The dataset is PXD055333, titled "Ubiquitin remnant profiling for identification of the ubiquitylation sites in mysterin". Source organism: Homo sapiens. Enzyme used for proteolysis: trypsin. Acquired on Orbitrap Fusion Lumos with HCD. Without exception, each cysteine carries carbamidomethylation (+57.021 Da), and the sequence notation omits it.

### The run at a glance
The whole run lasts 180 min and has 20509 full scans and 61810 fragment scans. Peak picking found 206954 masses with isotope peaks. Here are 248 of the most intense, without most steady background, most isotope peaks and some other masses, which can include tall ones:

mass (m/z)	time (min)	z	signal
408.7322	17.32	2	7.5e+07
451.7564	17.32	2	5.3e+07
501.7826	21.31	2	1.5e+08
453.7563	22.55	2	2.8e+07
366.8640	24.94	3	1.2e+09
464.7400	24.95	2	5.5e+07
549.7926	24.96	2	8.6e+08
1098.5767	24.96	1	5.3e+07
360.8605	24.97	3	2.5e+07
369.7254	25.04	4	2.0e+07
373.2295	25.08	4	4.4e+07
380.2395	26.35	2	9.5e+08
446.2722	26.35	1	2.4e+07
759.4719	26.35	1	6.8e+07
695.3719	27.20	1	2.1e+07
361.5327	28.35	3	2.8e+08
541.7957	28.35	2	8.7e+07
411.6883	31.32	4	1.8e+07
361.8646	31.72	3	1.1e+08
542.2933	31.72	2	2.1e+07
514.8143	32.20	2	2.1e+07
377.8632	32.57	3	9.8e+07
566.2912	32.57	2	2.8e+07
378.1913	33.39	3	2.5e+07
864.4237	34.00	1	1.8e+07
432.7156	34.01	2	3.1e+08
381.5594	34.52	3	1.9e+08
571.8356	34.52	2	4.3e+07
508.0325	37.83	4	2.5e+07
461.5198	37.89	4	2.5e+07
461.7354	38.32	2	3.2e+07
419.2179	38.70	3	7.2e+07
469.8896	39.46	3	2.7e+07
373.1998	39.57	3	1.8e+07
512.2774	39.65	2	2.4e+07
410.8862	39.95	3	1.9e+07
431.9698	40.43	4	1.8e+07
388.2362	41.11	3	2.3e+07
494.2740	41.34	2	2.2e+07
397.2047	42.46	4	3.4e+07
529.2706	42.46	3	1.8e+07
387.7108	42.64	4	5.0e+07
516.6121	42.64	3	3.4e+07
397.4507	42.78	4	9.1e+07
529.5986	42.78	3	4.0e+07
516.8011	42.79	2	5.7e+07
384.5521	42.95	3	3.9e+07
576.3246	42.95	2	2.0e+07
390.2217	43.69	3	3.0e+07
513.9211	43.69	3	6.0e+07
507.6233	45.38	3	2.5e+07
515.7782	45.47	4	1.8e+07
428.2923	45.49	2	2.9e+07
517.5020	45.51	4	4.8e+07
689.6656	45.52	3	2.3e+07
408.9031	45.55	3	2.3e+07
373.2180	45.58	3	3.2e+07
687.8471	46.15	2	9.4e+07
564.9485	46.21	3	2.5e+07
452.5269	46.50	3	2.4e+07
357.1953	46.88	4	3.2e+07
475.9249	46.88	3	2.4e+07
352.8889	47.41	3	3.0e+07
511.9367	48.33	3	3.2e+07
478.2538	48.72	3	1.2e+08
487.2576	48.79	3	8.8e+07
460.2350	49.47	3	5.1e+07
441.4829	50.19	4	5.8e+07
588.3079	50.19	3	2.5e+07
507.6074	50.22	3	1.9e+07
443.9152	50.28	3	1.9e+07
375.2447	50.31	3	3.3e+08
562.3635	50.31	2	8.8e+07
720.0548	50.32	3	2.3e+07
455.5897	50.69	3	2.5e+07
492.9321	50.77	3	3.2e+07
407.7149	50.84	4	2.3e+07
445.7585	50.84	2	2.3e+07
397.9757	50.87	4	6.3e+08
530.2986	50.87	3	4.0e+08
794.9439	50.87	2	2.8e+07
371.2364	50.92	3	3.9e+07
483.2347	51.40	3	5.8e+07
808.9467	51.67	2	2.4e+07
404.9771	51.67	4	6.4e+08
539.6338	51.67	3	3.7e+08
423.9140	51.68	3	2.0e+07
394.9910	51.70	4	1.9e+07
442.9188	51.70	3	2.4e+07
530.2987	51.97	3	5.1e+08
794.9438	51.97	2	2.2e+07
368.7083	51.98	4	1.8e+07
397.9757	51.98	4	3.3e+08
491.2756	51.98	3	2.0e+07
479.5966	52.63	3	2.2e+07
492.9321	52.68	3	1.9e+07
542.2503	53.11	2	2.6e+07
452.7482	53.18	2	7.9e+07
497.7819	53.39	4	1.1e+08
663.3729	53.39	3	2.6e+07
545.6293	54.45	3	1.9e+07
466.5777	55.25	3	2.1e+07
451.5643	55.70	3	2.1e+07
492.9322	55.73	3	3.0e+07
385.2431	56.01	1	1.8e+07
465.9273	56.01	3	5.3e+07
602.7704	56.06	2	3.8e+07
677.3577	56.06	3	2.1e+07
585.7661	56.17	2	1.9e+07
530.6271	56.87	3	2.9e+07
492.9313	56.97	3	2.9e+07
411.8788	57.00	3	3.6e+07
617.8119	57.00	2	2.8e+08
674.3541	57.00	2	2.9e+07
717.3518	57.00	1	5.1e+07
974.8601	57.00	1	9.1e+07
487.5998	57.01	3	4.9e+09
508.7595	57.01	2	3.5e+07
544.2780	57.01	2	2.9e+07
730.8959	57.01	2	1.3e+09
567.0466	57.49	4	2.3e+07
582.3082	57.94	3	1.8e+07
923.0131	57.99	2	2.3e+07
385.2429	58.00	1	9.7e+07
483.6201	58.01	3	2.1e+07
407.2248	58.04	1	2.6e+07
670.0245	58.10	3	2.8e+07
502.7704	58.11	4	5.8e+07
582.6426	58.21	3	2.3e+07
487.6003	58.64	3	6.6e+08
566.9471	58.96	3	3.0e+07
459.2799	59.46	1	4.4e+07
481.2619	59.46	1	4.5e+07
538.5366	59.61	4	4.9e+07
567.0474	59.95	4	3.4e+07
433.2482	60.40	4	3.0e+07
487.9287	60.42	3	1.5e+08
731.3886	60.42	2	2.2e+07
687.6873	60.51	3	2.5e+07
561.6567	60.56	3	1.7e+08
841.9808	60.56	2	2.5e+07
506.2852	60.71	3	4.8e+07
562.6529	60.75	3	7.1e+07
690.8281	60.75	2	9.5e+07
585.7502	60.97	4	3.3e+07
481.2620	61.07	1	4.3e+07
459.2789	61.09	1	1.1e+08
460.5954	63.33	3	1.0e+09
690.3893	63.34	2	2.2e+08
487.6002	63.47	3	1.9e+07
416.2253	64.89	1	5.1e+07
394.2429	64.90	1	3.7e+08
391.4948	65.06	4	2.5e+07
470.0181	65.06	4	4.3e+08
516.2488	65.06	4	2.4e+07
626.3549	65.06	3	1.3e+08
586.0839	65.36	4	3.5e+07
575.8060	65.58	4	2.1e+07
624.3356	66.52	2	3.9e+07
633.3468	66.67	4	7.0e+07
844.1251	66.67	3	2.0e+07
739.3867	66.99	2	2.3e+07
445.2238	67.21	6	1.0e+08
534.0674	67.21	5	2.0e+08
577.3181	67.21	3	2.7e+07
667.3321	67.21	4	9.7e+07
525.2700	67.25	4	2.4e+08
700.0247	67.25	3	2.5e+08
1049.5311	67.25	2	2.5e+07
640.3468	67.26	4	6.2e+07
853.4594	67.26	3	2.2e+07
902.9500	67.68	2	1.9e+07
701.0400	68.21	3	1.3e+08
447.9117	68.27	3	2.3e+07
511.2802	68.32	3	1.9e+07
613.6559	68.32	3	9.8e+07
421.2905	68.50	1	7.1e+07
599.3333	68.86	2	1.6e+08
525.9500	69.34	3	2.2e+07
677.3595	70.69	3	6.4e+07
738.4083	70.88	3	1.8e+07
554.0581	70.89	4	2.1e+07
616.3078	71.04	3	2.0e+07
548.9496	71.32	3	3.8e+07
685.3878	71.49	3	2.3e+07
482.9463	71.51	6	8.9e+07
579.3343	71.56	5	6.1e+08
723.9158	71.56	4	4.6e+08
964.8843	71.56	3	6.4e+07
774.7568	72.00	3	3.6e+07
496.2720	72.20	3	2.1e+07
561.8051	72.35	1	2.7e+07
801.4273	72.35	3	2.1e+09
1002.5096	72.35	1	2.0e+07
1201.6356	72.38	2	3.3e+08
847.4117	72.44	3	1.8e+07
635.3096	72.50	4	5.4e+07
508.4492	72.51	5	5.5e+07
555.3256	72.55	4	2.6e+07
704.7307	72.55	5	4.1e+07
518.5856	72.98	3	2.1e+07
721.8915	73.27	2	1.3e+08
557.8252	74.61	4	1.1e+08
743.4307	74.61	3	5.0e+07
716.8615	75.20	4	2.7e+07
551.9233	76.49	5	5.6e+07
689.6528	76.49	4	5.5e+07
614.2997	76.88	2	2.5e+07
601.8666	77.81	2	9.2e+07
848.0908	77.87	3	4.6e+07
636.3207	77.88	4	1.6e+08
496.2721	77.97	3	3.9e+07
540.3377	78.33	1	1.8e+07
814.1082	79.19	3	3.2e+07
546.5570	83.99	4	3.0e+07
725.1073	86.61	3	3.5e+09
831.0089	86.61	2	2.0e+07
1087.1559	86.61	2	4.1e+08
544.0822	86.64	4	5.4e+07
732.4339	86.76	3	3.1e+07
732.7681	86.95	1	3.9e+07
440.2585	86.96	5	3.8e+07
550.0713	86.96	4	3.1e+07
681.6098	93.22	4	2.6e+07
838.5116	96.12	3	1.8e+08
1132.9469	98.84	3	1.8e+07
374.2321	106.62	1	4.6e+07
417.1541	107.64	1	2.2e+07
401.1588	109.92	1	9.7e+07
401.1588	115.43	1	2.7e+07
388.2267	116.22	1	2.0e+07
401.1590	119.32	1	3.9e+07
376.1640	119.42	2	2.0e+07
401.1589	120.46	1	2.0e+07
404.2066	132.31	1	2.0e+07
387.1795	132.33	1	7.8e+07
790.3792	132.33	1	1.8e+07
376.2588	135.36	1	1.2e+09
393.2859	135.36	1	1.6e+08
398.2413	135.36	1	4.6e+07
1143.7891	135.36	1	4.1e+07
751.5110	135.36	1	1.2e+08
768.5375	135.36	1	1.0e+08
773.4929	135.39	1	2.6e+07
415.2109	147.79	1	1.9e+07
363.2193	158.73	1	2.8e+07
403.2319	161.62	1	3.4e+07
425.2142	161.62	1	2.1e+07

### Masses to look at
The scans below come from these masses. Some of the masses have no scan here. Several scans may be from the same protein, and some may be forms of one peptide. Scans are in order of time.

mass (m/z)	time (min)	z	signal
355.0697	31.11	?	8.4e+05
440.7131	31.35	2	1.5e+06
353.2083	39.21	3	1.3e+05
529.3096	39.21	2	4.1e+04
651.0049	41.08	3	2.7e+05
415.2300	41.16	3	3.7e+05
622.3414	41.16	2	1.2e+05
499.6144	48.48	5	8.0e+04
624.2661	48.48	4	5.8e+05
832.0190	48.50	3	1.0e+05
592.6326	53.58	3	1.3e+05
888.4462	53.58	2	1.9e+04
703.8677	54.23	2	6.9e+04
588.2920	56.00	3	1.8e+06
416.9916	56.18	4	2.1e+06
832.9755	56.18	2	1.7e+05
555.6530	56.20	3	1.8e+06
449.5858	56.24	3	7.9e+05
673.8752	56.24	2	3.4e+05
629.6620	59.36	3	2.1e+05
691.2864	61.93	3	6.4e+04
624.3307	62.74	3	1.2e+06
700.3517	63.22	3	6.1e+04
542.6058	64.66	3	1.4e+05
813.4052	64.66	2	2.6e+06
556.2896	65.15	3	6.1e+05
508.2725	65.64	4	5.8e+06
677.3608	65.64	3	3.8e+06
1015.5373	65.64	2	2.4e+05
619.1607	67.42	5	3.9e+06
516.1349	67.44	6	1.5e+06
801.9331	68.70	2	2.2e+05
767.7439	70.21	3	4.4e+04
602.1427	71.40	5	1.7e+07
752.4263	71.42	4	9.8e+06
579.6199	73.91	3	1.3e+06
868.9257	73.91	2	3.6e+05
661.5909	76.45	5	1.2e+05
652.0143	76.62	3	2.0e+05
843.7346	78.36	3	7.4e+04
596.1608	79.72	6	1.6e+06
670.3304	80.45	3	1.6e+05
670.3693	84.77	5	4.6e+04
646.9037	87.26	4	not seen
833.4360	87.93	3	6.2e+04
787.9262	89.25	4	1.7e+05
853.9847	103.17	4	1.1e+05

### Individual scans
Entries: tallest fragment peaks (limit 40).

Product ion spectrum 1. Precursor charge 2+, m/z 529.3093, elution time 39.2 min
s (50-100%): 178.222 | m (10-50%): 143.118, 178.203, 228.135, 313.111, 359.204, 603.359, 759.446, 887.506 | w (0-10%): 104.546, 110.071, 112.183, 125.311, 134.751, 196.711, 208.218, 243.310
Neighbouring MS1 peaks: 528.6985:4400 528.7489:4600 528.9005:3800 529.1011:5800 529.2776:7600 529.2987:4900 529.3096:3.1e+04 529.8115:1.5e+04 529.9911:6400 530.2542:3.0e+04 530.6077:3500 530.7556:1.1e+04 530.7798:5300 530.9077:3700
Candidate peptides:
1. GLGAGVSK[GG]VR - 90%
From: Arf-GAP with Rho-GAP domain, ANK repeat and PH domain-containing protein 1 (ARAP1, Q96P48)
Assignments:
mz,ion
759.446,y6
887.506,y8
603.359,y4
143.118,a2
228.135,b3

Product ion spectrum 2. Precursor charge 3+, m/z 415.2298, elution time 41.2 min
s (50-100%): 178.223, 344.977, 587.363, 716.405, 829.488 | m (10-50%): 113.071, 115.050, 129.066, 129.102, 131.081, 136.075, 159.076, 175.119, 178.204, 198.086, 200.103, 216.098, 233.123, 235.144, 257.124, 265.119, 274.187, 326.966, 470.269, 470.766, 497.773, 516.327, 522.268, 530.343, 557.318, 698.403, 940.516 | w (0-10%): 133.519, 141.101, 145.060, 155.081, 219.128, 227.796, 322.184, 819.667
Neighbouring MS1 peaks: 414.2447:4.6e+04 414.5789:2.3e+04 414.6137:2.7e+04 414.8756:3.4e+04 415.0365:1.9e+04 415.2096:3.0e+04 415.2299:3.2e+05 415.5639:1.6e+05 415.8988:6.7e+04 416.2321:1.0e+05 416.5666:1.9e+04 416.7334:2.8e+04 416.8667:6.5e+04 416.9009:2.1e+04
Candidate peptides:
1. ASGAQLEAK[GG]VR - 99%
From: Voltage-gated monoatomic cation channel TMEM109 (TMEM109, Q9BVC6)
Assignments:
mz,ion
716.405,y5
587.363,y4
829.488,y6
175.119,y1
131.081,a2
516.327,y3
257.124,internal GAQ
274.187,y2
159.076,b2
216.098,b3
940.516,y7-NH3
470.766,y7-NH3 2+
200.103,internal AQ
470.269,y7-H2O 2+
129.066,internal GA
198.086,b3-H2O
145.060,internal SG

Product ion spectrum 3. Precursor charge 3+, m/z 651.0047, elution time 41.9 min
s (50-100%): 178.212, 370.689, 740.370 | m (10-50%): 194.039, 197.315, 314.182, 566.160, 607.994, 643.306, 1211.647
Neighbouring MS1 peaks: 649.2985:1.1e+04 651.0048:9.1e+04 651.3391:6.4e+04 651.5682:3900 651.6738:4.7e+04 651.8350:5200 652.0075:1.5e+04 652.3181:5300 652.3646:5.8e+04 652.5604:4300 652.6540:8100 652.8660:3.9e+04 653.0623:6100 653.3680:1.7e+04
Candidate peptides:
1. AK[GG]IQDK[GG]EGIPPDQQR - 40%
From: Ubiquitin-ribosomal protein eS31 fusion protein (RPS27A, P62979) (or a close relative), if the peptide is right
Assignments:
mz,ion
740.370,y6
370.689,y6 2+
1211.647,b9
314.182,b2

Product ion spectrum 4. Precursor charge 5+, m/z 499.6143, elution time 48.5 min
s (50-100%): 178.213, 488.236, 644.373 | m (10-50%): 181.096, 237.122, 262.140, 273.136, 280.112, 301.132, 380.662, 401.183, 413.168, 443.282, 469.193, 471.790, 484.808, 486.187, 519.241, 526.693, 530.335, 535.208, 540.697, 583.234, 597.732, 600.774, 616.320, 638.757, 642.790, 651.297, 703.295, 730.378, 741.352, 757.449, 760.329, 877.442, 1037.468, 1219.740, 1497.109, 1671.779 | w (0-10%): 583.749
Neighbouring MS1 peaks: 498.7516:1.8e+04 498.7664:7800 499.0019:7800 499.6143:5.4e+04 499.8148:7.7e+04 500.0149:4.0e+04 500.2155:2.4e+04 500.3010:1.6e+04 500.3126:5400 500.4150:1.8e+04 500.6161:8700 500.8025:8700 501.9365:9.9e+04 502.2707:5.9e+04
Candidate peptides:
1. HYCGK[GG]CCLTYCFNKPEDK - 99%
From: Ubiquitin-ribosomal protein eS31 fusion protein (RPS27A, P62979)
Assignments:
mz,ion
488.236,y4
600.774,y9 2+
519.241,y8 2+
540.697,b7 2+
877.442,y7
262.140,y2
730.378,y6
1037.468,y8
651.297,y10 2+
380.662,b5 2+
642.790,y10-NH3 2+
301.132,b2
760.329,b5
638.757,b9-H2O 2+
616.320,y5
273.136,a2

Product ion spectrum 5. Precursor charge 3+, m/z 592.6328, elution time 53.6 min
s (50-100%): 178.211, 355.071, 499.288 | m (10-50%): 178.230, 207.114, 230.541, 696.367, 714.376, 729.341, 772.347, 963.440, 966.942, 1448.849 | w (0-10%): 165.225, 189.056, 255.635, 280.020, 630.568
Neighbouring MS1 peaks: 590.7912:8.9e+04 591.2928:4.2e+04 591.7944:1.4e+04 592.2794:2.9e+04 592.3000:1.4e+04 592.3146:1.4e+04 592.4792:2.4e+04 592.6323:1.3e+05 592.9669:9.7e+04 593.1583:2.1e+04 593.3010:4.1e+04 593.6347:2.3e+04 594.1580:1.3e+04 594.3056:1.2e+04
Candidate peptides:
1. LK[GG]GEATVSFDDPPSAK - 90%
From: RNA-binding protein FUS (FUS, P35637)
Assignments:
mz,ion
499.288,y5
963.440,y9
696.367,b6-H2O
729.341,y7
714.376,b6

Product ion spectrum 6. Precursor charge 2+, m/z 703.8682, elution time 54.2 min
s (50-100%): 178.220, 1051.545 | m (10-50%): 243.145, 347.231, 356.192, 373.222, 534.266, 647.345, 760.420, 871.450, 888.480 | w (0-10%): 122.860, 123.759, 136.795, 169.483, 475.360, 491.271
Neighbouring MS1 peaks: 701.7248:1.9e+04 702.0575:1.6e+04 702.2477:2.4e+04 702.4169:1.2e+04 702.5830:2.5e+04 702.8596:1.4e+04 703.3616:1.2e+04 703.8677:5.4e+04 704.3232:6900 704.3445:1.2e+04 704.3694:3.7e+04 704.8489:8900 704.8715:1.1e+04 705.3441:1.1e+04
Candidate peptides:
1. [Acetyl]-AK[GG]YQGEVQSLK - 99%
From: E3 ubiquitin-protein ligase RNF170 (RNF170, Q96K19)
Assignments:
mz,ion
1051.545,y9
760.420,y7
888.480,y8
647.345,y10 2+
871.450,y8-NH3
356.192,b2
347.231,y3
534.266,internal K[GG]YQ

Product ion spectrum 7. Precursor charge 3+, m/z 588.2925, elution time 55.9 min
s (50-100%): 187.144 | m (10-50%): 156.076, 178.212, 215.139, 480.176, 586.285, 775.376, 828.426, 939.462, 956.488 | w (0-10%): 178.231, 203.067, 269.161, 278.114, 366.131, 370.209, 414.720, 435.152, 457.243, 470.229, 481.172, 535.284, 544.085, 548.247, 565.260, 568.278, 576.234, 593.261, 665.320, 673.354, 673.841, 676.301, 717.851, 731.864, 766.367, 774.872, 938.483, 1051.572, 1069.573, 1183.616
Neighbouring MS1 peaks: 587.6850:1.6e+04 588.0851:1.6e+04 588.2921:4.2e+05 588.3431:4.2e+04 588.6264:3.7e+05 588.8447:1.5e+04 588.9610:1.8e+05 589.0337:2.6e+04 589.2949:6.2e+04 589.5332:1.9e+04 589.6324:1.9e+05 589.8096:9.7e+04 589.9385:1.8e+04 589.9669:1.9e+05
Candidate peptides:
1. TLSDYNIQK[GG]ESTLH - 99%
From: Ubiquitin-ribosomal protein eS31 fusion protein (RPS27A, P62979) (or a close relative)
Assignments:
mz,ion
187.144,a2
156.076,y1
956.488,y7
828.426,y6
215.139,b2
939.462,y7-NH3
586.285,y5
775.376,y12 2+ isotope
480.176,internal SDYN
457.243,y4
1069.573,y8
278.114,internal YN
774.872,y12 2+
673.841,y10 2+
766.367,y12-NH3 2+
366.131,internal SDY
1183.616,y9
269.161,y2
370.209,y3
203.067,internal SD
568.278,y5-H2O
938.483,y7-H2O
470.229,y7-NH3 2+
676.301,b6-H2O
1051.572,y8-H2O
535.284,y8 2+
665.320,y10-NH3 2+
414.720,y6 2+

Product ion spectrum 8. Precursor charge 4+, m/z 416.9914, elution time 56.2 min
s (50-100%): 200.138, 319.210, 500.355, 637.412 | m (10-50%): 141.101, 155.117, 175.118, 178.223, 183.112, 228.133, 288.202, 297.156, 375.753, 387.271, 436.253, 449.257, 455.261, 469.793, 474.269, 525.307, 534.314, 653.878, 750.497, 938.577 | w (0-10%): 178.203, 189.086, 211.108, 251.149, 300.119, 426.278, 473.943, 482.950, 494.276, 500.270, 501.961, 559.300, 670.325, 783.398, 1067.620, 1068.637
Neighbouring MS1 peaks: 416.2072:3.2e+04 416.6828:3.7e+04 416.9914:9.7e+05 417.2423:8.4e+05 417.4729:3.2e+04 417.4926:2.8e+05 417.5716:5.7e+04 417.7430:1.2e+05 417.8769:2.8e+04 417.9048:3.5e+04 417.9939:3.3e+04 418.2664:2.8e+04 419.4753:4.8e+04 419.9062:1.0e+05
Candidate peptides:
1. NIQK[GG]ESTLHLVLR - 99%
From: Ubiquitin-ribosomal protein eS31 fusion protein (RPS27A, P62979) (or a close relative)
Assignments:
mz,ion
500.355,y4
200.138,a2
637.412,y5
319.210,y5 2+
387.271,y3
469.793,y8 2+
288.202,y2
175.118,y1
525.307,y9-H2O 2+
534.314,y9 2+
750.497,y6
228.133,b2
375.753,y6 2+
938.577,y8
251.149,internal LH
1067.620,y9
426.278,y7 2+
211.108,b2-NH3
189.086,internal ST

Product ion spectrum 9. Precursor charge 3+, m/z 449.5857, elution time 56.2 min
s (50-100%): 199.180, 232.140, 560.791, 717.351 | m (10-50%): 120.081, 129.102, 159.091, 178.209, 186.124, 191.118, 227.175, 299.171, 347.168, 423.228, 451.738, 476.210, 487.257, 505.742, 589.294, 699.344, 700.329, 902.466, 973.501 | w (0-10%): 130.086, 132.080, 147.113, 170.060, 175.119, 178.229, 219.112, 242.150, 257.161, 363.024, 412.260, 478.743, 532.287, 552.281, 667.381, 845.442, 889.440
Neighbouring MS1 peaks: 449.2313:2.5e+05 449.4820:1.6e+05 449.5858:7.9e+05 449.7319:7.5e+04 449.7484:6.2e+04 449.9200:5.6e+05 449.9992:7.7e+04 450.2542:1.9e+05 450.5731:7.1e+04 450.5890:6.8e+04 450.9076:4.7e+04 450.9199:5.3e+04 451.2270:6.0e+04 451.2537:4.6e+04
Candidate peptides:
1. LIFAGKQLEDGR - 99%
From: Ubiquitin-ribosomal protein eS31 fusion protein (RPS27A, P62979) (or a close relative)
Assignments:
mz,ion
199.180,a2
560.791,y10 2+
717.351,y6
232.140,y2
589.294,y5
902.466,y8
186.124,internal GK
120.081,immonium F
487.257,y9 2+
451.738,y8 2+
700.329,y6-NH3
476.210,y4
191.118,internal FA-CO
227.175,b2
347.168,y3
973.501,y9
423.228,y7 2+
699.344,y6-H2O
242.150,internal QL
552.281,y10-NH3 2+
219.112,internal FA
845.442,y7
478.743,y9-NH3 2+
257.161,internal KQ
175.119,y1

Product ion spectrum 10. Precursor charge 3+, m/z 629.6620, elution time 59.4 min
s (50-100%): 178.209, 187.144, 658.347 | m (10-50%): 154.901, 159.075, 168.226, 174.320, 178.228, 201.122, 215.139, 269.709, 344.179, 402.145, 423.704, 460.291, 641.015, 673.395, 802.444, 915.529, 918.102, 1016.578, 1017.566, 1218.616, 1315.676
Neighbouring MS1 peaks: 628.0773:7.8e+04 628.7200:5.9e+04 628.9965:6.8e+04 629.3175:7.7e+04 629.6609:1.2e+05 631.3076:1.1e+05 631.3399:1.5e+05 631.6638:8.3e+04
Candidate peptides:
1. TLEVEPSDTIENVK[GG]AK - 98%
From: Ubiquitin-ribosomal protein eS31 fusion protein (RPS27A, P62979) (or a close relative)
Assignments:
mz,ion
187.144,a2
658.347,y11 2+
802.444,y6
215.139,b2
1315.676,y11
915.529,y7
460.291,y3
1016.578,y8
1218.616,y10
673.395,y5
344.179,b3
201.122,y2-NH3

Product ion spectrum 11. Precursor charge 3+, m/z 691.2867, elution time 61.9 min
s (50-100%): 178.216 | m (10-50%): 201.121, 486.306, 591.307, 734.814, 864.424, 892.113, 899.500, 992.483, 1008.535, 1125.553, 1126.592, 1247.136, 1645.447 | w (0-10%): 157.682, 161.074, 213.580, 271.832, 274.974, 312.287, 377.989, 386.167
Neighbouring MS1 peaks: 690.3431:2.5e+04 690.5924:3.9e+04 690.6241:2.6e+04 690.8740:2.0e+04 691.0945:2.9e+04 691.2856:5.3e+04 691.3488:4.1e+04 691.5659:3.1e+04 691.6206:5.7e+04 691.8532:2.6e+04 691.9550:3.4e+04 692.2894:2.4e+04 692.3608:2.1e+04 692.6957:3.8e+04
Candidate peptides:
1. LDMEDPSCEMCLSK[GG]DK - 55%
2. LDMEDPSCEMCLSKDK[GG] - 5%
From: Activin receptor type-1B (ACVR1B, P36896), if the peptide is right
Assignments (best match):
mz,ion
734.814,y11 2+
864.424,y6
591.307,y4
201.121,a2

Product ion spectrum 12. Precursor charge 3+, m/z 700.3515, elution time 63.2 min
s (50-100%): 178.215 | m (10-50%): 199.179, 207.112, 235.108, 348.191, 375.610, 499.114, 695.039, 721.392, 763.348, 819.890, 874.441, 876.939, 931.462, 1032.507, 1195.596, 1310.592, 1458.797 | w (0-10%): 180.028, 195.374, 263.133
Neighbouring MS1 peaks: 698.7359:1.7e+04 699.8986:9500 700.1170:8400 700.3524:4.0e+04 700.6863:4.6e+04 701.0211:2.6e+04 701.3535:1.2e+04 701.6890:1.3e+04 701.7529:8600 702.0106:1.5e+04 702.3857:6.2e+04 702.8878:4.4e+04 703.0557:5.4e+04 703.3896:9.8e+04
Candidate peptides:
1. AYILLSQDYTGK[GG]EEQAR - 99%
From: Ski oncogene (SKI, P12755)
Assignments:
mz,ion
235.108,b2
1032.507,y8
207.112,a2
763.348,y12 2+
348.191,b3
819.890,y13 2+
931.462,y7
874.441,y6
1310.592,y10

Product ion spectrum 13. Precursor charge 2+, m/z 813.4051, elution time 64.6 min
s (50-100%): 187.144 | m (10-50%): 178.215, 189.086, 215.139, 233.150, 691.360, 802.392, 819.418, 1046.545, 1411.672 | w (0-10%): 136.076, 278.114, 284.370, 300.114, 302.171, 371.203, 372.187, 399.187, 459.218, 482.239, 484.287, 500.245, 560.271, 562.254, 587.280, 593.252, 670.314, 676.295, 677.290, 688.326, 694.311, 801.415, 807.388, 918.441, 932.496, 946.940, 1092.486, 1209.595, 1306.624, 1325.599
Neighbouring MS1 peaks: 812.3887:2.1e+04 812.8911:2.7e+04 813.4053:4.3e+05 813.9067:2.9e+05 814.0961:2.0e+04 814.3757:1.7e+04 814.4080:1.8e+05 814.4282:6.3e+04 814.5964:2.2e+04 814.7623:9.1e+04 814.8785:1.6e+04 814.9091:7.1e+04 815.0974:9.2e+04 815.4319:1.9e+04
Against scan 7, this peptide measures about 137.06 Da lighter. Shared peaks include that scan's b2. Shifted by that mass: scan 7's y3 to 233.150 (y2 here), y6 to 691.360 (y5 here), y7 to 819.418 (y6 here), y8 to 932.496 (y7 here), y9 to 1046.545 (y8 here).
Candidate peptides:
1. TLSDYNIQK[GG]ESTL - 99%
From: Ubiquitin-ribosomal protein eS31 fusion protein (RPS27A, P62979) (or a close relative)
Assignments:
mz,ion
187.144,a2
215.139,b2
233.150,y2
691.360,y5
819.418,y6
1411.672,y11
802.392,y6-NH3
189.086,internal ST
1046.545,y8
807.388,b7
801.415,y6-H2O
500.245,internal QK[GG]E
932.496,y7
302.171,b3
676.295,b6-H2O
1209.595,y9
562.254,b5-H2O
688.326,b11-H2O 2+
1306.624,b10
136.076,immonium Y
484.287,internal IQK[GG]
587.280,internal QK[GG]ES
694.311,b6
459.218,internal K[GG]ES
278.114,internal YN
372.187,internal K[GG]E
371.203,internal QK[GG]
399.187,b4-H2O

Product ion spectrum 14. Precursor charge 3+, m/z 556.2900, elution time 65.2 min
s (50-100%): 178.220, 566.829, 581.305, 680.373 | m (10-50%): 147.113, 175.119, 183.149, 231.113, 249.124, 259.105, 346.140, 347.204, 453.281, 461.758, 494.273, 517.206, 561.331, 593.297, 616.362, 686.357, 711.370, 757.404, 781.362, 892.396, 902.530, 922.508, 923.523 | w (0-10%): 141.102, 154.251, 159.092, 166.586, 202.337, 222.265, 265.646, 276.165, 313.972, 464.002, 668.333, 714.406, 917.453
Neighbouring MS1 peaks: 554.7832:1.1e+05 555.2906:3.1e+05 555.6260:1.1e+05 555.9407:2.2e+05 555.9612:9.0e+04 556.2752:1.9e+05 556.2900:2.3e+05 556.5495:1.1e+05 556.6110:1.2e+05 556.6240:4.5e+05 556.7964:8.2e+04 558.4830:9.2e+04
Candidate peptides:
1. EFSGNPIK[GG]VSFATR - 99%
From: RNA-binding protein FUS (FUS, P35637)
Assignments:
mz,ion
581.305,y5
680.373,y6
566.829,y9 2+
494.273,y4
922.508,y7
517.206,b5-H2O
259.105,b2-H2O
249.124,a2
453.281,internal PIK[GG]
347.204,y3
346.140,b3-H2O
175.119,y1
461.758,y7 2+
276.165,y2

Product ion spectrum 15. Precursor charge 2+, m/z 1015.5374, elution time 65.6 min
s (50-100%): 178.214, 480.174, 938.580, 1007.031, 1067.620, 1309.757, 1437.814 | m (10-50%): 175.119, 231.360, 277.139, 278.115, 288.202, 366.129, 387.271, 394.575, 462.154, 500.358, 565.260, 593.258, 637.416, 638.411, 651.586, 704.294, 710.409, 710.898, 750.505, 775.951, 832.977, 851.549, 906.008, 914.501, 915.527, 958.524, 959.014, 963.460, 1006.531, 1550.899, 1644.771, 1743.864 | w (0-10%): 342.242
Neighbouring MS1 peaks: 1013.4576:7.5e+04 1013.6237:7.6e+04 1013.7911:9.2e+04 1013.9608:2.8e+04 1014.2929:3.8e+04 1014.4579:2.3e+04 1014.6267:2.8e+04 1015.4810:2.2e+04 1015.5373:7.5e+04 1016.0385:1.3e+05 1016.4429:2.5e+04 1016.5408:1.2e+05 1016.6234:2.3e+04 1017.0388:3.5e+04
Against scan 8, the neutral mass is about 365.12 Da heavier. Recurring here: scan 8's y1, y2, y3, y4, y5, y6, y8 and y9. Moved by the same mass: scan 8's b2 to 593.258 (b5 here).
Candidate peptides:
1. SDYNIQK[GG]ESTLHLVLR - 99%
From: Ubiquitin-ribosomal protein eS31 fusion protein (RPS27A, P62979) (or a close relative)
Assignments:
mz,ion
1067.620,y9
1309.757,y10
1437.814,y11
938.580,y8
1007.031,prec-NH3 2+
480.174,b4
637.416,y5
710.898,y11-NH3 2+
387.271,y3
593.258,b5
1006.531,prec-H2O 2+
914.501,y14 2+
175.119,y1
278.115,internal YN
750.505,y6
500.358,y4
704.294,b6-NH3
906.008,y14-NH3 2+
851.549,y7
775.951,y12 2+
963.460,b7
832.977,y13 2+
710.409,y11-H2O 2+
366.129,b3
565.260,a5
1550.899,y12
462.154,b4-H2O
288.202,y2

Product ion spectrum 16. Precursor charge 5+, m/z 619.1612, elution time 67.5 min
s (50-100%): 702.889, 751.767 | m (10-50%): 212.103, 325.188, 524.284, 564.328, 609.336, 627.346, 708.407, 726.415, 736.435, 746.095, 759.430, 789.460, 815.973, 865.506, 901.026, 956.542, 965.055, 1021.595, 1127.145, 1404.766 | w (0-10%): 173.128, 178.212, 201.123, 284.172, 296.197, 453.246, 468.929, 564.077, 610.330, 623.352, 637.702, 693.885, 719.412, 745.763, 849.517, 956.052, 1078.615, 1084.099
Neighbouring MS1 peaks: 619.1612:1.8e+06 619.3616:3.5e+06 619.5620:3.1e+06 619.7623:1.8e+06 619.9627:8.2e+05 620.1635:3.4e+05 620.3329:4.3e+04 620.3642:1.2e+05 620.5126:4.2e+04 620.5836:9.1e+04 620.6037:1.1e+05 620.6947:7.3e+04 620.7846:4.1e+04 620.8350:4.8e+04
Candidate peptides:
1. VTIAQGGVLPNIQAVLLPK[GG]KTESHHKAK - 25%
2. VTIAQGGVLPNIQAVLLPKKTESHHK[GG]AK - 25%
3. VTIAQGGVLPNIQAVLLPKK[GG]TESHHKAK - 25%
4. VTIAQGGVLPNIQAVLLPKKTESHHKAK[GG] - 15%
From: Histone H2A type 1-D (H2AC7, P20671) (or a close relative)
Assignments (best match):
mz,ion
751.767,y19 3+
702.889,y11 2+
901.026,y15 2+
965.055,y16 2+
815.973,y13 2+
212.103,internal PN
865.506,y14 2+
726.415,b8
1021.595,y17 2+
759.430,y12 2+
708.407,b8-H2O
789.460,y20 3+
627.346,b7
1404.766,y11
325.188,internal LPN
609.336,b7-H2O
956.542,y16-NH3 2+
524.284,y9-H2O 2+
1127.145,y19 2+
1078.615,y18 2+
623.352,internal PNIQAV
453.246,internal PNIQ
693.885,y11-H2O 2+
296.197,b3-H2O
173.128,a2
719.412,y18 3+
201.123,b2
468.929,y11 3+
956.052,y16-H2O 2+

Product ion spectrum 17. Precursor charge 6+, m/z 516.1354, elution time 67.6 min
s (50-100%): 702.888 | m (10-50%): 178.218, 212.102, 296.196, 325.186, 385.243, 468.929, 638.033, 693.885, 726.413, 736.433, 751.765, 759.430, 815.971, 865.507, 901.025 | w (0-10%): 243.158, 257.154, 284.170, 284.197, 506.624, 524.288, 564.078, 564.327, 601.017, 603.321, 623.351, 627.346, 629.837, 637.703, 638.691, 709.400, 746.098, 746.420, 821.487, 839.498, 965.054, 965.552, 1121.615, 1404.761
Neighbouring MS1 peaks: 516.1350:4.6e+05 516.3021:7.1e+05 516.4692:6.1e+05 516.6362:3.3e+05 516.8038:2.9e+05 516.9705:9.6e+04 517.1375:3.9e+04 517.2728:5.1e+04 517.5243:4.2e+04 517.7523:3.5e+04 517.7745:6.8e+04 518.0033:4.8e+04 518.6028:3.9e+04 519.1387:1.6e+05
Candidate peptides:
1. VTIAQGGVLPNIQAVLLPK[GG]KTESHHKAK - 30%
2. VTIAQGGVLPNIQAVLLPKKTESHHK[GG]AK - 30%
3. VTIAQGGVLPNIQAVLLPKK[GG]TESHHKAK - 25%
From: Histone H2A type 1-D (H2AC7, P20671) (or a close relative)
Assignments (best match):
mz,ion
702.888,y11 2+
815.971,y13 2+
212.102,internal PN
759.430,y12 2+
751.765,y19 3+
468.929,y11 3+
325.186,internal LPN
296.196,b3-H2O
693.885,y11-H2O 2+
726.413,b8
901.025,y15 2+
865.507,y14 2+
385.243,b4
601.017,y15 3+
965.552,y16 2+ isotope
839.498,b9
284.197,internal AVL
506.624,y12 3+
965.054,y16 2+
524.288,y9-H2O 2+
821.487,b9-H2O
627.346,b7
623.351,internal PNIQAV
1404.761,y11

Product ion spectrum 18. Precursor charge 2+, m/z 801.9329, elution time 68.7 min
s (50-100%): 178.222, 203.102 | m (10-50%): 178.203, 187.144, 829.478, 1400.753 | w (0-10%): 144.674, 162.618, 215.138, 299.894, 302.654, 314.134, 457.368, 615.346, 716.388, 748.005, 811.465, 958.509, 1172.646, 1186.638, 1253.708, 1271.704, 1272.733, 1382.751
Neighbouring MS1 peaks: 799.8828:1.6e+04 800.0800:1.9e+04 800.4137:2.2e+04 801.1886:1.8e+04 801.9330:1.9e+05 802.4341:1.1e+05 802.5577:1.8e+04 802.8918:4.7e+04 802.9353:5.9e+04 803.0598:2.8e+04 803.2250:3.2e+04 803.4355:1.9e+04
Candidate peptides:
1. TLTGK[GG]TITLEVEPS - 99%
From: Ubiquitin-ribosomal protein eS31 fusion protein (RPS27A, P62979) (or a close relative)
Assignments:
mz,ion
203.102,y2
187.144,a2
1400.753,b12
829.478,b7
1382.751,b12-H2O
1172.646,b10
615.346,b5
716.388,b6
215.138,b2
811.465,b7-H2O
1271.704,b11
1253.708,b11-H2O
314.134,y3-H2O

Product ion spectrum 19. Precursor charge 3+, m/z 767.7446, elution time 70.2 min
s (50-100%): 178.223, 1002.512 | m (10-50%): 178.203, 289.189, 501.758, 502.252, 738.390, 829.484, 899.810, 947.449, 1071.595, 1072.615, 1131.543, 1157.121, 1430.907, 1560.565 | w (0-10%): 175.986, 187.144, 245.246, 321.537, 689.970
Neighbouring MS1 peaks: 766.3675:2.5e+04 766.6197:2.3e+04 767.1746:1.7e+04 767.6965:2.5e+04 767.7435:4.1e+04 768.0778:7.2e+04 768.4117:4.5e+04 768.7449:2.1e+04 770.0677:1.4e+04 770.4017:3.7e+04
Candidate peptides:
1. LTGK[GG]TITLEVEPSDTIENVK - 60%
From: Ubiquitin-ribosomal protein eS31 fusion protein (RPS27A, P62979) (or a close relative), if the peptide is right
Assignments:
mz,ion
1002.512,y9
501.758,y9 2+
1071.595,b9
1131.543,y10
829.484,b7
187.144,a2

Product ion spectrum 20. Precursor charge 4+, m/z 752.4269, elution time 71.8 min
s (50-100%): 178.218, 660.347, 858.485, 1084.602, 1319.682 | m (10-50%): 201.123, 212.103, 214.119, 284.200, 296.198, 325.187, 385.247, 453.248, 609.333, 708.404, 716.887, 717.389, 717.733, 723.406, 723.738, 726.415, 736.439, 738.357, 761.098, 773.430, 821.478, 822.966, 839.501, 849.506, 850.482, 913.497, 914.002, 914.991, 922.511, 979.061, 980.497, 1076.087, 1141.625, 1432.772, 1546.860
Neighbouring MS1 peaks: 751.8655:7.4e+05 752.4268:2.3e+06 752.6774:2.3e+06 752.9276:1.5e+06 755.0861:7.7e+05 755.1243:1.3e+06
Candidate peptides:
1. VTIAQGGVLPNIQAVLLPK[GG]K[GG]TESHHK - 90%
From: Histone H2A type 1-D (H2AC7, P20671) (or a close relative)
Assignments:
mz,ion
1319.682,y9
660.347,y9 2+
1084.602,y17 2+
858.485,y13 2+
723.738,y17 3+ isotope
212.103,internal PN
914.002,y14-NH3 2+
822.966,y12 2+
839.501,b9
922.511,y14 2+
773.430,y11 2+
723.406,y17 3+
296.198,b3-H2O
717.389,y10 2+ isotope
708.404,b8-H2O
716.887,y10 2+
726.415,b8
201.123,b2
1432.772,y10
738.357,y6
325.187,internal LPN
980.497,y7
979.061,y15 2+
821.478,b9-H2O
1076.087,y17-NH3 2+
284.200,internal AVL
609.333,b7-H2O
913.497,y14-H2O 2+
453.248,internal PNIQ
761.098,y18 3+
214.119,internal GGV
385.247,b4

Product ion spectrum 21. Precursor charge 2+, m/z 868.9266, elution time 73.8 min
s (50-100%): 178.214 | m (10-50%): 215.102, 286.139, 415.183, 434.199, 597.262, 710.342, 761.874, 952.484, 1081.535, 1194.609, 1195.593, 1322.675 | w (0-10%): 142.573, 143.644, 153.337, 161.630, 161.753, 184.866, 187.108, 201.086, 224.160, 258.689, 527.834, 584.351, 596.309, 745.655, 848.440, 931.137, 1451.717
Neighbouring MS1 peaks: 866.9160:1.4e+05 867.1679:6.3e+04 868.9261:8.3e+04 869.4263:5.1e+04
Candidate peptides:
1. DVAEQLEK[GG]IYGSDR - 99%
From: Dolichol-phosphate mannosyltransferase subunit 1 (DPM1, O60762)
Assignments:
mz,ion
1194.609,y9
597.262,y5
1081.535,y8
434.199,y4
710.342,y6
952.484,y7
1322.675,y10
215.102,b2
286.139,b3
761.874,y12 2+
415.183,b4
1451.717,y11
201.086,internal AE
187.108,a2

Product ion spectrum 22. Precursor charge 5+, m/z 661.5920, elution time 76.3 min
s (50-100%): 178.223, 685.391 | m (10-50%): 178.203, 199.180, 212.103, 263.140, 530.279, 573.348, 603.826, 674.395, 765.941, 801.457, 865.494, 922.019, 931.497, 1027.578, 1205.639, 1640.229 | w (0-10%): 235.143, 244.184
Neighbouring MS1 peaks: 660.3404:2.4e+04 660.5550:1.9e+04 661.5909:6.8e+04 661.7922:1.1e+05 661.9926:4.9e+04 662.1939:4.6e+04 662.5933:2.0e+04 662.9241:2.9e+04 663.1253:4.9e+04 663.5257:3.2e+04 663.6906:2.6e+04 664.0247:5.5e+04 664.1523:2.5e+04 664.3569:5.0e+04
Candidate peptides:
1. LLGKVTIAQGGVLPNIQAVLLPKKTESHHK[GG] - 25%
2. LLGKVTIAQGGVLPNIQAVLLPKK[GG]TESHHK - 20%
3. LLGKVTIAQGGVLPNIQAVLLPK[GG]KTESHHK - 10%
From: Histone H2A type 1-D (H2AC7, P20671) (or a close relative), if the peptide is right
Assignments (best match):
mz,ion
685.391,y17 3+
1027.578,y17 2+
801.457,y13 2+
865.494,y14 2+
765.941,y12 2+
199.180,a2
1205.639,y9
212.103,internal PN
922.019,y15 2+

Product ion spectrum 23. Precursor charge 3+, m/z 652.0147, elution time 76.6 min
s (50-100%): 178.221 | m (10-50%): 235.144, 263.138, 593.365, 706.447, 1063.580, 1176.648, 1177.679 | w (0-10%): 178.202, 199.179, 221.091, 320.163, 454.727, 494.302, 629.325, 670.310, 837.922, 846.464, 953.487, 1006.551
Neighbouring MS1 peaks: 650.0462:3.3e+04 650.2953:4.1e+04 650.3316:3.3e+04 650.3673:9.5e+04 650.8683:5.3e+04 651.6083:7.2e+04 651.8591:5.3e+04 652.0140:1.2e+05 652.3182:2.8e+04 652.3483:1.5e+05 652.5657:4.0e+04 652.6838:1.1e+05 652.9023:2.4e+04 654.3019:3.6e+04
Candidate peptides:
1. VYGESK[GG]LGGNEIVSFLK - 99%
From: Dolichol-phosphate mannosyltransferase subunit 1 (DPM1, O60762)
Assignments:
mz,ion
1063.580,y10
235.144,a2
1176.648,y11
593.365,y5
263.138,b2
706.447,y6
1006.551,y9
494.302,y4
837.922,y15-NH3 2+
846.464,y15 2+
320.163,b3
221.091,internal YG

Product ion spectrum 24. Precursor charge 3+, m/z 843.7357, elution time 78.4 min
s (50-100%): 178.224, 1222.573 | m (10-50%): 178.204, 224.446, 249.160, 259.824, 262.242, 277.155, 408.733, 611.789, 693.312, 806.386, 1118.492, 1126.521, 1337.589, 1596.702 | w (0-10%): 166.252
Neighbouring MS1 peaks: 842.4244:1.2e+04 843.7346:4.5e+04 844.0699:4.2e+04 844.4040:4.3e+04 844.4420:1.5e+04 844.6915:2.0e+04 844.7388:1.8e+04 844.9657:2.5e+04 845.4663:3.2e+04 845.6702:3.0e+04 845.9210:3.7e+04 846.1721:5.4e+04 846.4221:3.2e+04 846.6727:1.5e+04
Candidate peptides:
1. YIETLAK[GG]QMDPGDFINSSETR - 90%
From: CLIP-associating protein 2 (CLASP2, O75122)
Assignments:
mz,ion
1222.573,y11
249.160,a2
277.155,b2
806.386,y7
1596.702,y14
611.789,y11 2+
693.312,y6
1337.589,y12
1118.492,y19-NH3 2+

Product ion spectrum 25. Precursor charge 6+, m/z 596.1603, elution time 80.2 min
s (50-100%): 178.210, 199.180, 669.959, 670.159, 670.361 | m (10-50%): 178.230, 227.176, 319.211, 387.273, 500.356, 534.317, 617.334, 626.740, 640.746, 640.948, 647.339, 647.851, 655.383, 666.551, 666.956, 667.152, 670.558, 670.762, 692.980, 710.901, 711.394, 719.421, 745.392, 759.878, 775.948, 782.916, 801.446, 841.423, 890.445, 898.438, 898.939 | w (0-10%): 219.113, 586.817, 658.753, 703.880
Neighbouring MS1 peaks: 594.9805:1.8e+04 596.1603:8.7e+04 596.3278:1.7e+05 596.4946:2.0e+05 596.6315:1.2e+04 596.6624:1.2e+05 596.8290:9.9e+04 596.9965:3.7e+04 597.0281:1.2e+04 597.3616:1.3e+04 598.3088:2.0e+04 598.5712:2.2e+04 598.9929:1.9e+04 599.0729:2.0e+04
Candidate peptides:
1. LIFAGK[GG]QLEDGRTLSDYNIQKESTLHLVLR - 30%
2. LIFAGKQLEDGRTLSDYNIQK[GG]ESTLHLVLR - 30%
From: Ubiquitin-ribosomal protein eS31 fusion protein (RPS27A, P62979) (or a close relative), if the peptide is right
Assignments (best match):
mz,ion
199.180,a2
500.356,y4
227.176,b2
387.273,y3
534.317,y9 2+
775.948,y13 2+
319.211,y5 2+

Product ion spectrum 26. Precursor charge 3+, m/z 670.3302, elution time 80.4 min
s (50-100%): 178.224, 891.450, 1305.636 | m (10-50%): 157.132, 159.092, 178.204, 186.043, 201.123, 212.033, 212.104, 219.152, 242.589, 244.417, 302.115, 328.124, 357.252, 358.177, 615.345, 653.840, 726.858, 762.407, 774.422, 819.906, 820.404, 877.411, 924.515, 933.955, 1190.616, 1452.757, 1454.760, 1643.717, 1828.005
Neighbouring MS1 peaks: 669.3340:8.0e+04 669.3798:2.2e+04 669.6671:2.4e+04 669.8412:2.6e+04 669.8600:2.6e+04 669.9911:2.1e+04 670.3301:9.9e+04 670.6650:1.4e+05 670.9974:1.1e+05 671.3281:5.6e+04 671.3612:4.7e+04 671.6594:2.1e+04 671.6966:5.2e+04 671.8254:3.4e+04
Candidate peptides:
1. AAIDWFDGK[GG]EFSGNPIK - 99%
From: RNA-binding protein FUS (FUS, P35637)
Assignments:
mz,ion
1305.636,y11
891.450,y8
820.404,y13 2+ isotope
615.345,y6
877.411,y14 2+
726.858,y12 2+
762.407,y7
159.092,immonium W
1190.616,y10
819.906,y13 2+
302.115,internal DW
357.252,y3
933.955,y15 2+
212.104,internal NP

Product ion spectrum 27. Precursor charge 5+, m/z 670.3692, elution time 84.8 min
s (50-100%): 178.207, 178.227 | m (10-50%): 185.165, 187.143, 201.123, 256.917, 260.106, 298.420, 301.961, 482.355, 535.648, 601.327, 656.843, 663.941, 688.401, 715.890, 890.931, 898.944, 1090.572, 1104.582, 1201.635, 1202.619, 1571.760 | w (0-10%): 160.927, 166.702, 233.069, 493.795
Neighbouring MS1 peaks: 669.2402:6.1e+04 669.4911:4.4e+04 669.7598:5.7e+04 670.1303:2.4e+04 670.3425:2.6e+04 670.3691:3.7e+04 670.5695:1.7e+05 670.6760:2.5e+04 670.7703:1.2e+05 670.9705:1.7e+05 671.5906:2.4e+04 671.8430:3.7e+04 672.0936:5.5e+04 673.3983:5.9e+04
Candidate peptides:
1. MQIFVK[GG]TLTGKTITLEVEPSDTIENVKAK - 30%
2. MQIFVKTLTGK[GG]TITLEVEPSDTIENVKAK - 30%
From: Ubiquitin-ribosomal protein eS31 fusion protein (RPS27A, P62979) (or a close relative), if the peptide is right
Assignments (best match):
mz,ion
601.327,y11 2+
260.106,b2
1201.635,y11
688.401,y6
656.843,y12-H2O 2+
201.123,y2-NH3
1104.582,y10

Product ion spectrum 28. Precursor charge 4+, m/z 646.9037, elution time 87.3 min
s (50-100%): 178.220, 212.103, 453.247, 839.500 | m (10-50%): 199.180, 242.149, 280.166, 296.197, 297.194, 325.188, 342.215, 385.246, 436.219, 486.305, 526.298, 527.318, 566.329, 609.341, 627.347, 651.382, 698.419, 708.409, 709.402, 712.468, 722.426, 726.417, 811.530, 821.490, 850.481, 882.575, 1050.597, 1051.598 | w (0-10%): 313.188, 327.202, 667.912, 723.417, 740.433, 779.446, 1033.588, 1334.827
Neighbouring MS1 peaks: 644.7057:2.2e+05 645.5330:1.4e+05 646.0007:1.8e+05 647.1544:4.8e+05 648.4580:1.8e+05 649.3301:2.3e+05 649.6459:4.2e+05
Candidate peptides:
1. LLGKVTIAQGGVLPNIQAVLLPK[GG]K - 35%
2. LLGKVTIAQGGVLPNIQAVLLPKK[GG] - 25%
From: Histone H2A type 1-D (H2AC7, P20671) (or a close relative), if the peptide is right
Assignments (best match):
mz,ion
486.305,y3
712.468,y5
882.575,y7
811.530,y6
722.426,b15-H2O 2+
199.180,a2
667.912,y11 2+
1334.827,y11

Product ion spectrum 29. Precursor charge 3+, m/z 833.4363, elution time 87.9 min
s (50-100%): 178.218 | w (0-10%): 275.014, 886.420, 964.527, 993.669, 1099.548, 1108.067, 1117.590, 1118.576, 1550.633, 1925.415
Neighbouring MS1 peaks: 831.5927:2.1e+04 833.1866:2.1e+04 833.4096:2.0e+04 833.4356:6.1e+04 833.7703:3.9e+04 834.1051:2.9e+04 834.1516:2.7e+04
Candidate peptides:
1. AVLGDDPQLMK[GG]VALQDLQTNSK - 55%
From: TAF6-like RNA polymerase II p300/CBP-associated factor-associated factor 65 kDa subunit 6L (TAF6L, Q9Y6J9), if the peptide is right
Assignments:
mz,ion
1117.590,y10
1108.067,y19 2+
964.527,y16 2+
1099.548,y19-NH3 2+

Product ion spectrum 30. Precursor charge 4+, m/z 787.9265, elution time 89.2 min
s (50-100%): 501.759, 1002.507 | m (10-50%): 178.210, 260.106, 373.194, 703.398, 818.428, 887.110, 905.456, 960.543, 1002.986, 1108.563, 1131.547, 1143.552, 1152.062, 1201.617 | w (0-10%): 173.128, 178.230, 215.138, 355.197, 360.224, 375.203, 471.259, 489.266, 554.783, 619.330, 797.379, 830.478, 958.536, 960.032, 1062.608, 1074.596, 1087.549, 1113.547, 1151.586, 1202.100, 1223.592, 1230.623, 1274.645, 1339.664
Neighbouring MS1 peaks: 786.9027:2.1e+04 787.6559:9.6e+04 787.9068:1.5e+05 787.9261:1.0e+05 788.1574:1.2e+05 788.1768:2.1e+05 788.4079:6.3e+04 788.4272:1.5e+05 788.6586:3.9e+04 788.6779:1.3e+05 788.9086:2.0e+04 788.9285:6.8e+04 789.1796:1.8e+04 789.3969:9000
Candidate peptides:
1. MQIFVKTLTGK[GG]TITLEVEPSDTIENVK - 75%
2. MQIFVK[GG]TLTGKTITLEVEPSDTIENVK - 25%
From: Ubiquitin-ribosomal protein eS31 fusion protein (RPS27A, P62979) (or a close relative)
Assignments (best match):
mz,ion
1002.507,y9
501.759,y9 2+
260.106,b2
905.456,y8
373.194,b3
703.398,y6
1131.547,y10
818.428,y7
619.330,b5
489.266,y4
1230.623,y11
215.138,internal TL
1062.608,b9
960.032,b16 2+
1113.547,y10-H2O
360.224,y3
471.259,y4-H2O

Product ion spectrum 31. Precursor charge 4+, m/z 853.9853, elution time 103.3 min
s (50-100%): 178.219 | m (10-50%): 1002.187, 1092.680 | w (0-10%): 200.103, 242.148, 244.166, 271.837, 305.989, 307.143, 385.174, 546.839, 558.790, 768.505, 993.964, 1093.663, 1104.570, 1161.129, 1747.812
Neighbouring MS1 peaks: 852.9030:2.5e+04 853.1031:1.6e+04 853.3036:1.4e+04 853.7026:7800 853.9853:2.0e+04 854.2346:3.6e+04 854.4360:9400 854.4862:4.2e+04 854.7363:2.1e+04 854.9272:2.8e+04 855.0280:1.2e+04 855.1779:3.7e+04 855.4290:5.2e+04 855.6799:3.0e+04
Candidate peptides: no peptide assigned

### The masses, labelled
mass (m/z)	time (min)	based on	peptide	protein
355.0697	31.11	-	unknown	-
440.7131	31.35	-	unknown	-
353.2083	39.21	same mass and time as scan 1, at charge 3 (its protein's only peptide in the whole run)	GLGAGVSK[GG]VR	ARAP1 (rests on one peptide)
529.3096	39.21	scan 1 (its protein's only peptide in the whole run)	GLGAGVSK[GG]VR	ARAP1 (rests on one peptide)
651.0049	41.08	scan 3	AK[GG]IQDK[GG]EGIPPDQQR (only a guess)	RPS27A (or a close relative), if the peptide is right
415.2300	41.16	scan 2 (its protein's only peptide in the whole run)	ASGAQLEAK[GG]VR	TMEM109 (rests on one peptide)
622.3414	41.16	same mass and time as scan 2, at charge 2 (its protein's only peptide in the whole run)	ASGAQLEAK[GG]VR	TMEM109 (rests on one peptide)
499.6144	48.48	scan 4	HYCGK[GG]CCLTYCFNKPEDK	RPS27A
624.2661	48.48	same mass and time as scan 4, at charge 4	HYCGK[GG]CCLTYCFNKPEDK	RPS27A
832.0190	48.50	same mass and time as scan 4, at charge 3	HYCGK[GG]CCLTYCFNKPEDK	RPS27A
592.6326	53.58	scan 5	LK[GG]GEATVSFDDPPSAK	FUS
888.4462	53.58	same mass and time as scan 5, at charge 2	LK[GG]GEATVSFDDPPSAK	FUS
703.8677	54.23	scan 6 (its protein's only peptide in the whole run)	[Acetyl]-AK[GG]YQGEVQSLK	RNF170 (rests on one peptide)
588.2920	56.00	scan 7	TLSDYNIQK[GG]ESTLH	RPS27A (or a close relative)
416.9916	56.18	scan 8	NIQK[GG]ESTLHLVLR	RPS27A (or a close relative)
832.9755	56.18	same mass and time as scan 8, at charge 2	NIQK[GG]ESTLHLVLR	RPS27A (or a close relative)
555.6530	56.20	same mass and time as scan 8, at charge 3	NIQK[GG]ESTLHLVLR	RPS27A (or a close relative)
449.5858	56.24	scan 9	LIFAGKQLEDGR	RPS27A (or a close relative)
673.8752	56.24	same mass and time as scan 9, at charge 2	LIFAGKQLEDGR	RPS27A (or a close relative)
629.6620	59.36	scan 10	TLEVEPSDTIENVK[GG]AK	RPS27A (or a close relative)
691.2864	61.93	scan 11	LDMEDPSCEMCLSK[GG]DK (uncertain)	ACVR1B, if the peptide is right
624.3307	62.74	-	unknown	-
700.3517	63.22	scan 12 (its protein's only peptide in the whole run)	AYILLSQDYTGK[GG]EEQAR	SKI (rests on one peptide)
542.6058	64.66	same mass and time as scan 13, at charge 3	TLSDYNIQK[GG]ESTL	RPS27A (or a close relative)
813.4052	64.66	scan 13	TLSDYNIQK[GG]ESTL	RPS27A (or a close relative)
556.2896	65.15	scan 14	EFSGNPIK[GG]VSFATR	FUS
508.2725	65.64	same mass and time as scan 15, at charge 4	SDYNIQK[GG]ESTLHLVLR	RPS27A (or a close relative)
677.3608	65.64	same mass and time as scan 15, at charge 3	SDYNIQK[GG]ESTLHLVLR	RPS27A (or a close relative)
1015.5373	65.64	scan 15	SDYNIQK[GG]ESTLHLVLR	RPS27A (or a close relative)
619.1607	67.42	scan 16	VTIAQGGVLPNIQAVLLPK[GG]KTESHHKAK (site uncertain)	H2AC7 (or a close relative)
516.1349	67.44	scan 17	VTIAQGGVLPNIQAVLLPK[GG]KTESHHKAK (site uncertain)	H2AC7 (or a close relative)
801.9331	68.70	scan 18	TLTGK[GG]TITLEVEPS	RPS27A (or a close relative)
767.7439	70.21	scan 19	LTGK[GG]TITLEVEPSDTIENVK (uncertain)	RPS27A (or a close relative), if the peptide is right
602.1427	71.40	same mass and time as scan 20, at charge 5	VTIAQGGVLPNIQAVLLPK[GG]K[GG]TESHHK	H2AC7 (or a close relative)
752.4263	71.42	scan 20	VTIAQGGVLPNIQAVLLPK[GG]K[GG]TESHHK	H2AC7 (or a close relative)
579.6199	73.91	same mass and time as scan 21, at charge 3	DVAEQLEK[GG]IYGSDR	DPM1
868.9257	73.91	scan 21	DVAEQLEK[GG]IYGSDR	DPM1
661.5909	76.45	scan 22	LLGKVTIAQGGVLPNIQAVLLPKKTESHHK[GG] (only a guess)	H2AC7 (or a close relative), if the peptide is right
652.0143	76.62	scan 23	VYGESK[GG]LGGNEIVSFLK	DPM1
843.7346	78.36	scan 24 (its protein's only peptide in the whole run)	YIETLAK[GG]QMDPGDFINSSETR	CLASP2 (rests on one peptide)
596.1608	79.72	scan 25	LIFAGK[GG]QLEDGRTLSDYNIQKESTLHLVLR (only a guess)	RPS27A (or a close relative), if the peptide is right
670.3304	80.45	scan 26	AAIDWFDGK[GG]EFSGNPIK	FUS
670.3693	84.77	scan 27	MQIFVK[GG]TLTGKTITLEVEPSDTIENVKAK (only a guess)	RPS27A (or a close relative), if the peptide is right
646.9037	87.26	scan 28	LLGKVTIAQGGVLPNIQAVLLPK[GG]K (only a guess)	H2AC7 (or a close relative), if the peptide is right
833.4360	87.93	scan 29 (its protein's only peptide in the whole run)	AVLGDDPQLMK[GG]VALQDLQTNSK (uncertain)	TAF6L, if the peptide is right (rests on one peptide)
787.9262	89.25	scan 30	MQIFVKTLTGK[GG]TITLEVEPSDTIENVK (site uncertain)	RPS27A (or a close relative)
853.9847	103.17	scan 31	unknown	-

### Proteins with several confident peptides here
- Scans 4, 7, 8, 9, 10, 13, 15, 18 and 30: 9 peptides of Ubiquitin-ribosomal protein eS31 fusion protein (RPS27A, P62979). These scans cover residues 1-29, 43-72 and 139-156 of its 156 residues. 8 of the peptides could also come from a close relative. Scans 3, 19, 25 and 27 may belong here too.
- Scans 5, 14 and 26: 3 peptides of RNA-binding protein FUS (FUS, P35637). These scans cover residues 333-371 of its 526 residues.
- Scans 16, 17 and 20: 2 peptides of Histone H2A type 1-D (H2AC7, P20671). These scans cover residues 101-128 of its 130 residues. Each could also come from a close relative. Scans 22 and 28 may belong here too.
- Scans 21 and 23: 2 peptides of Dolichol-phosphate mannosyltransferase subunit 1 (DPM1, O60762). These scans cover residues 73-86 and 235-251 of its 260 residues.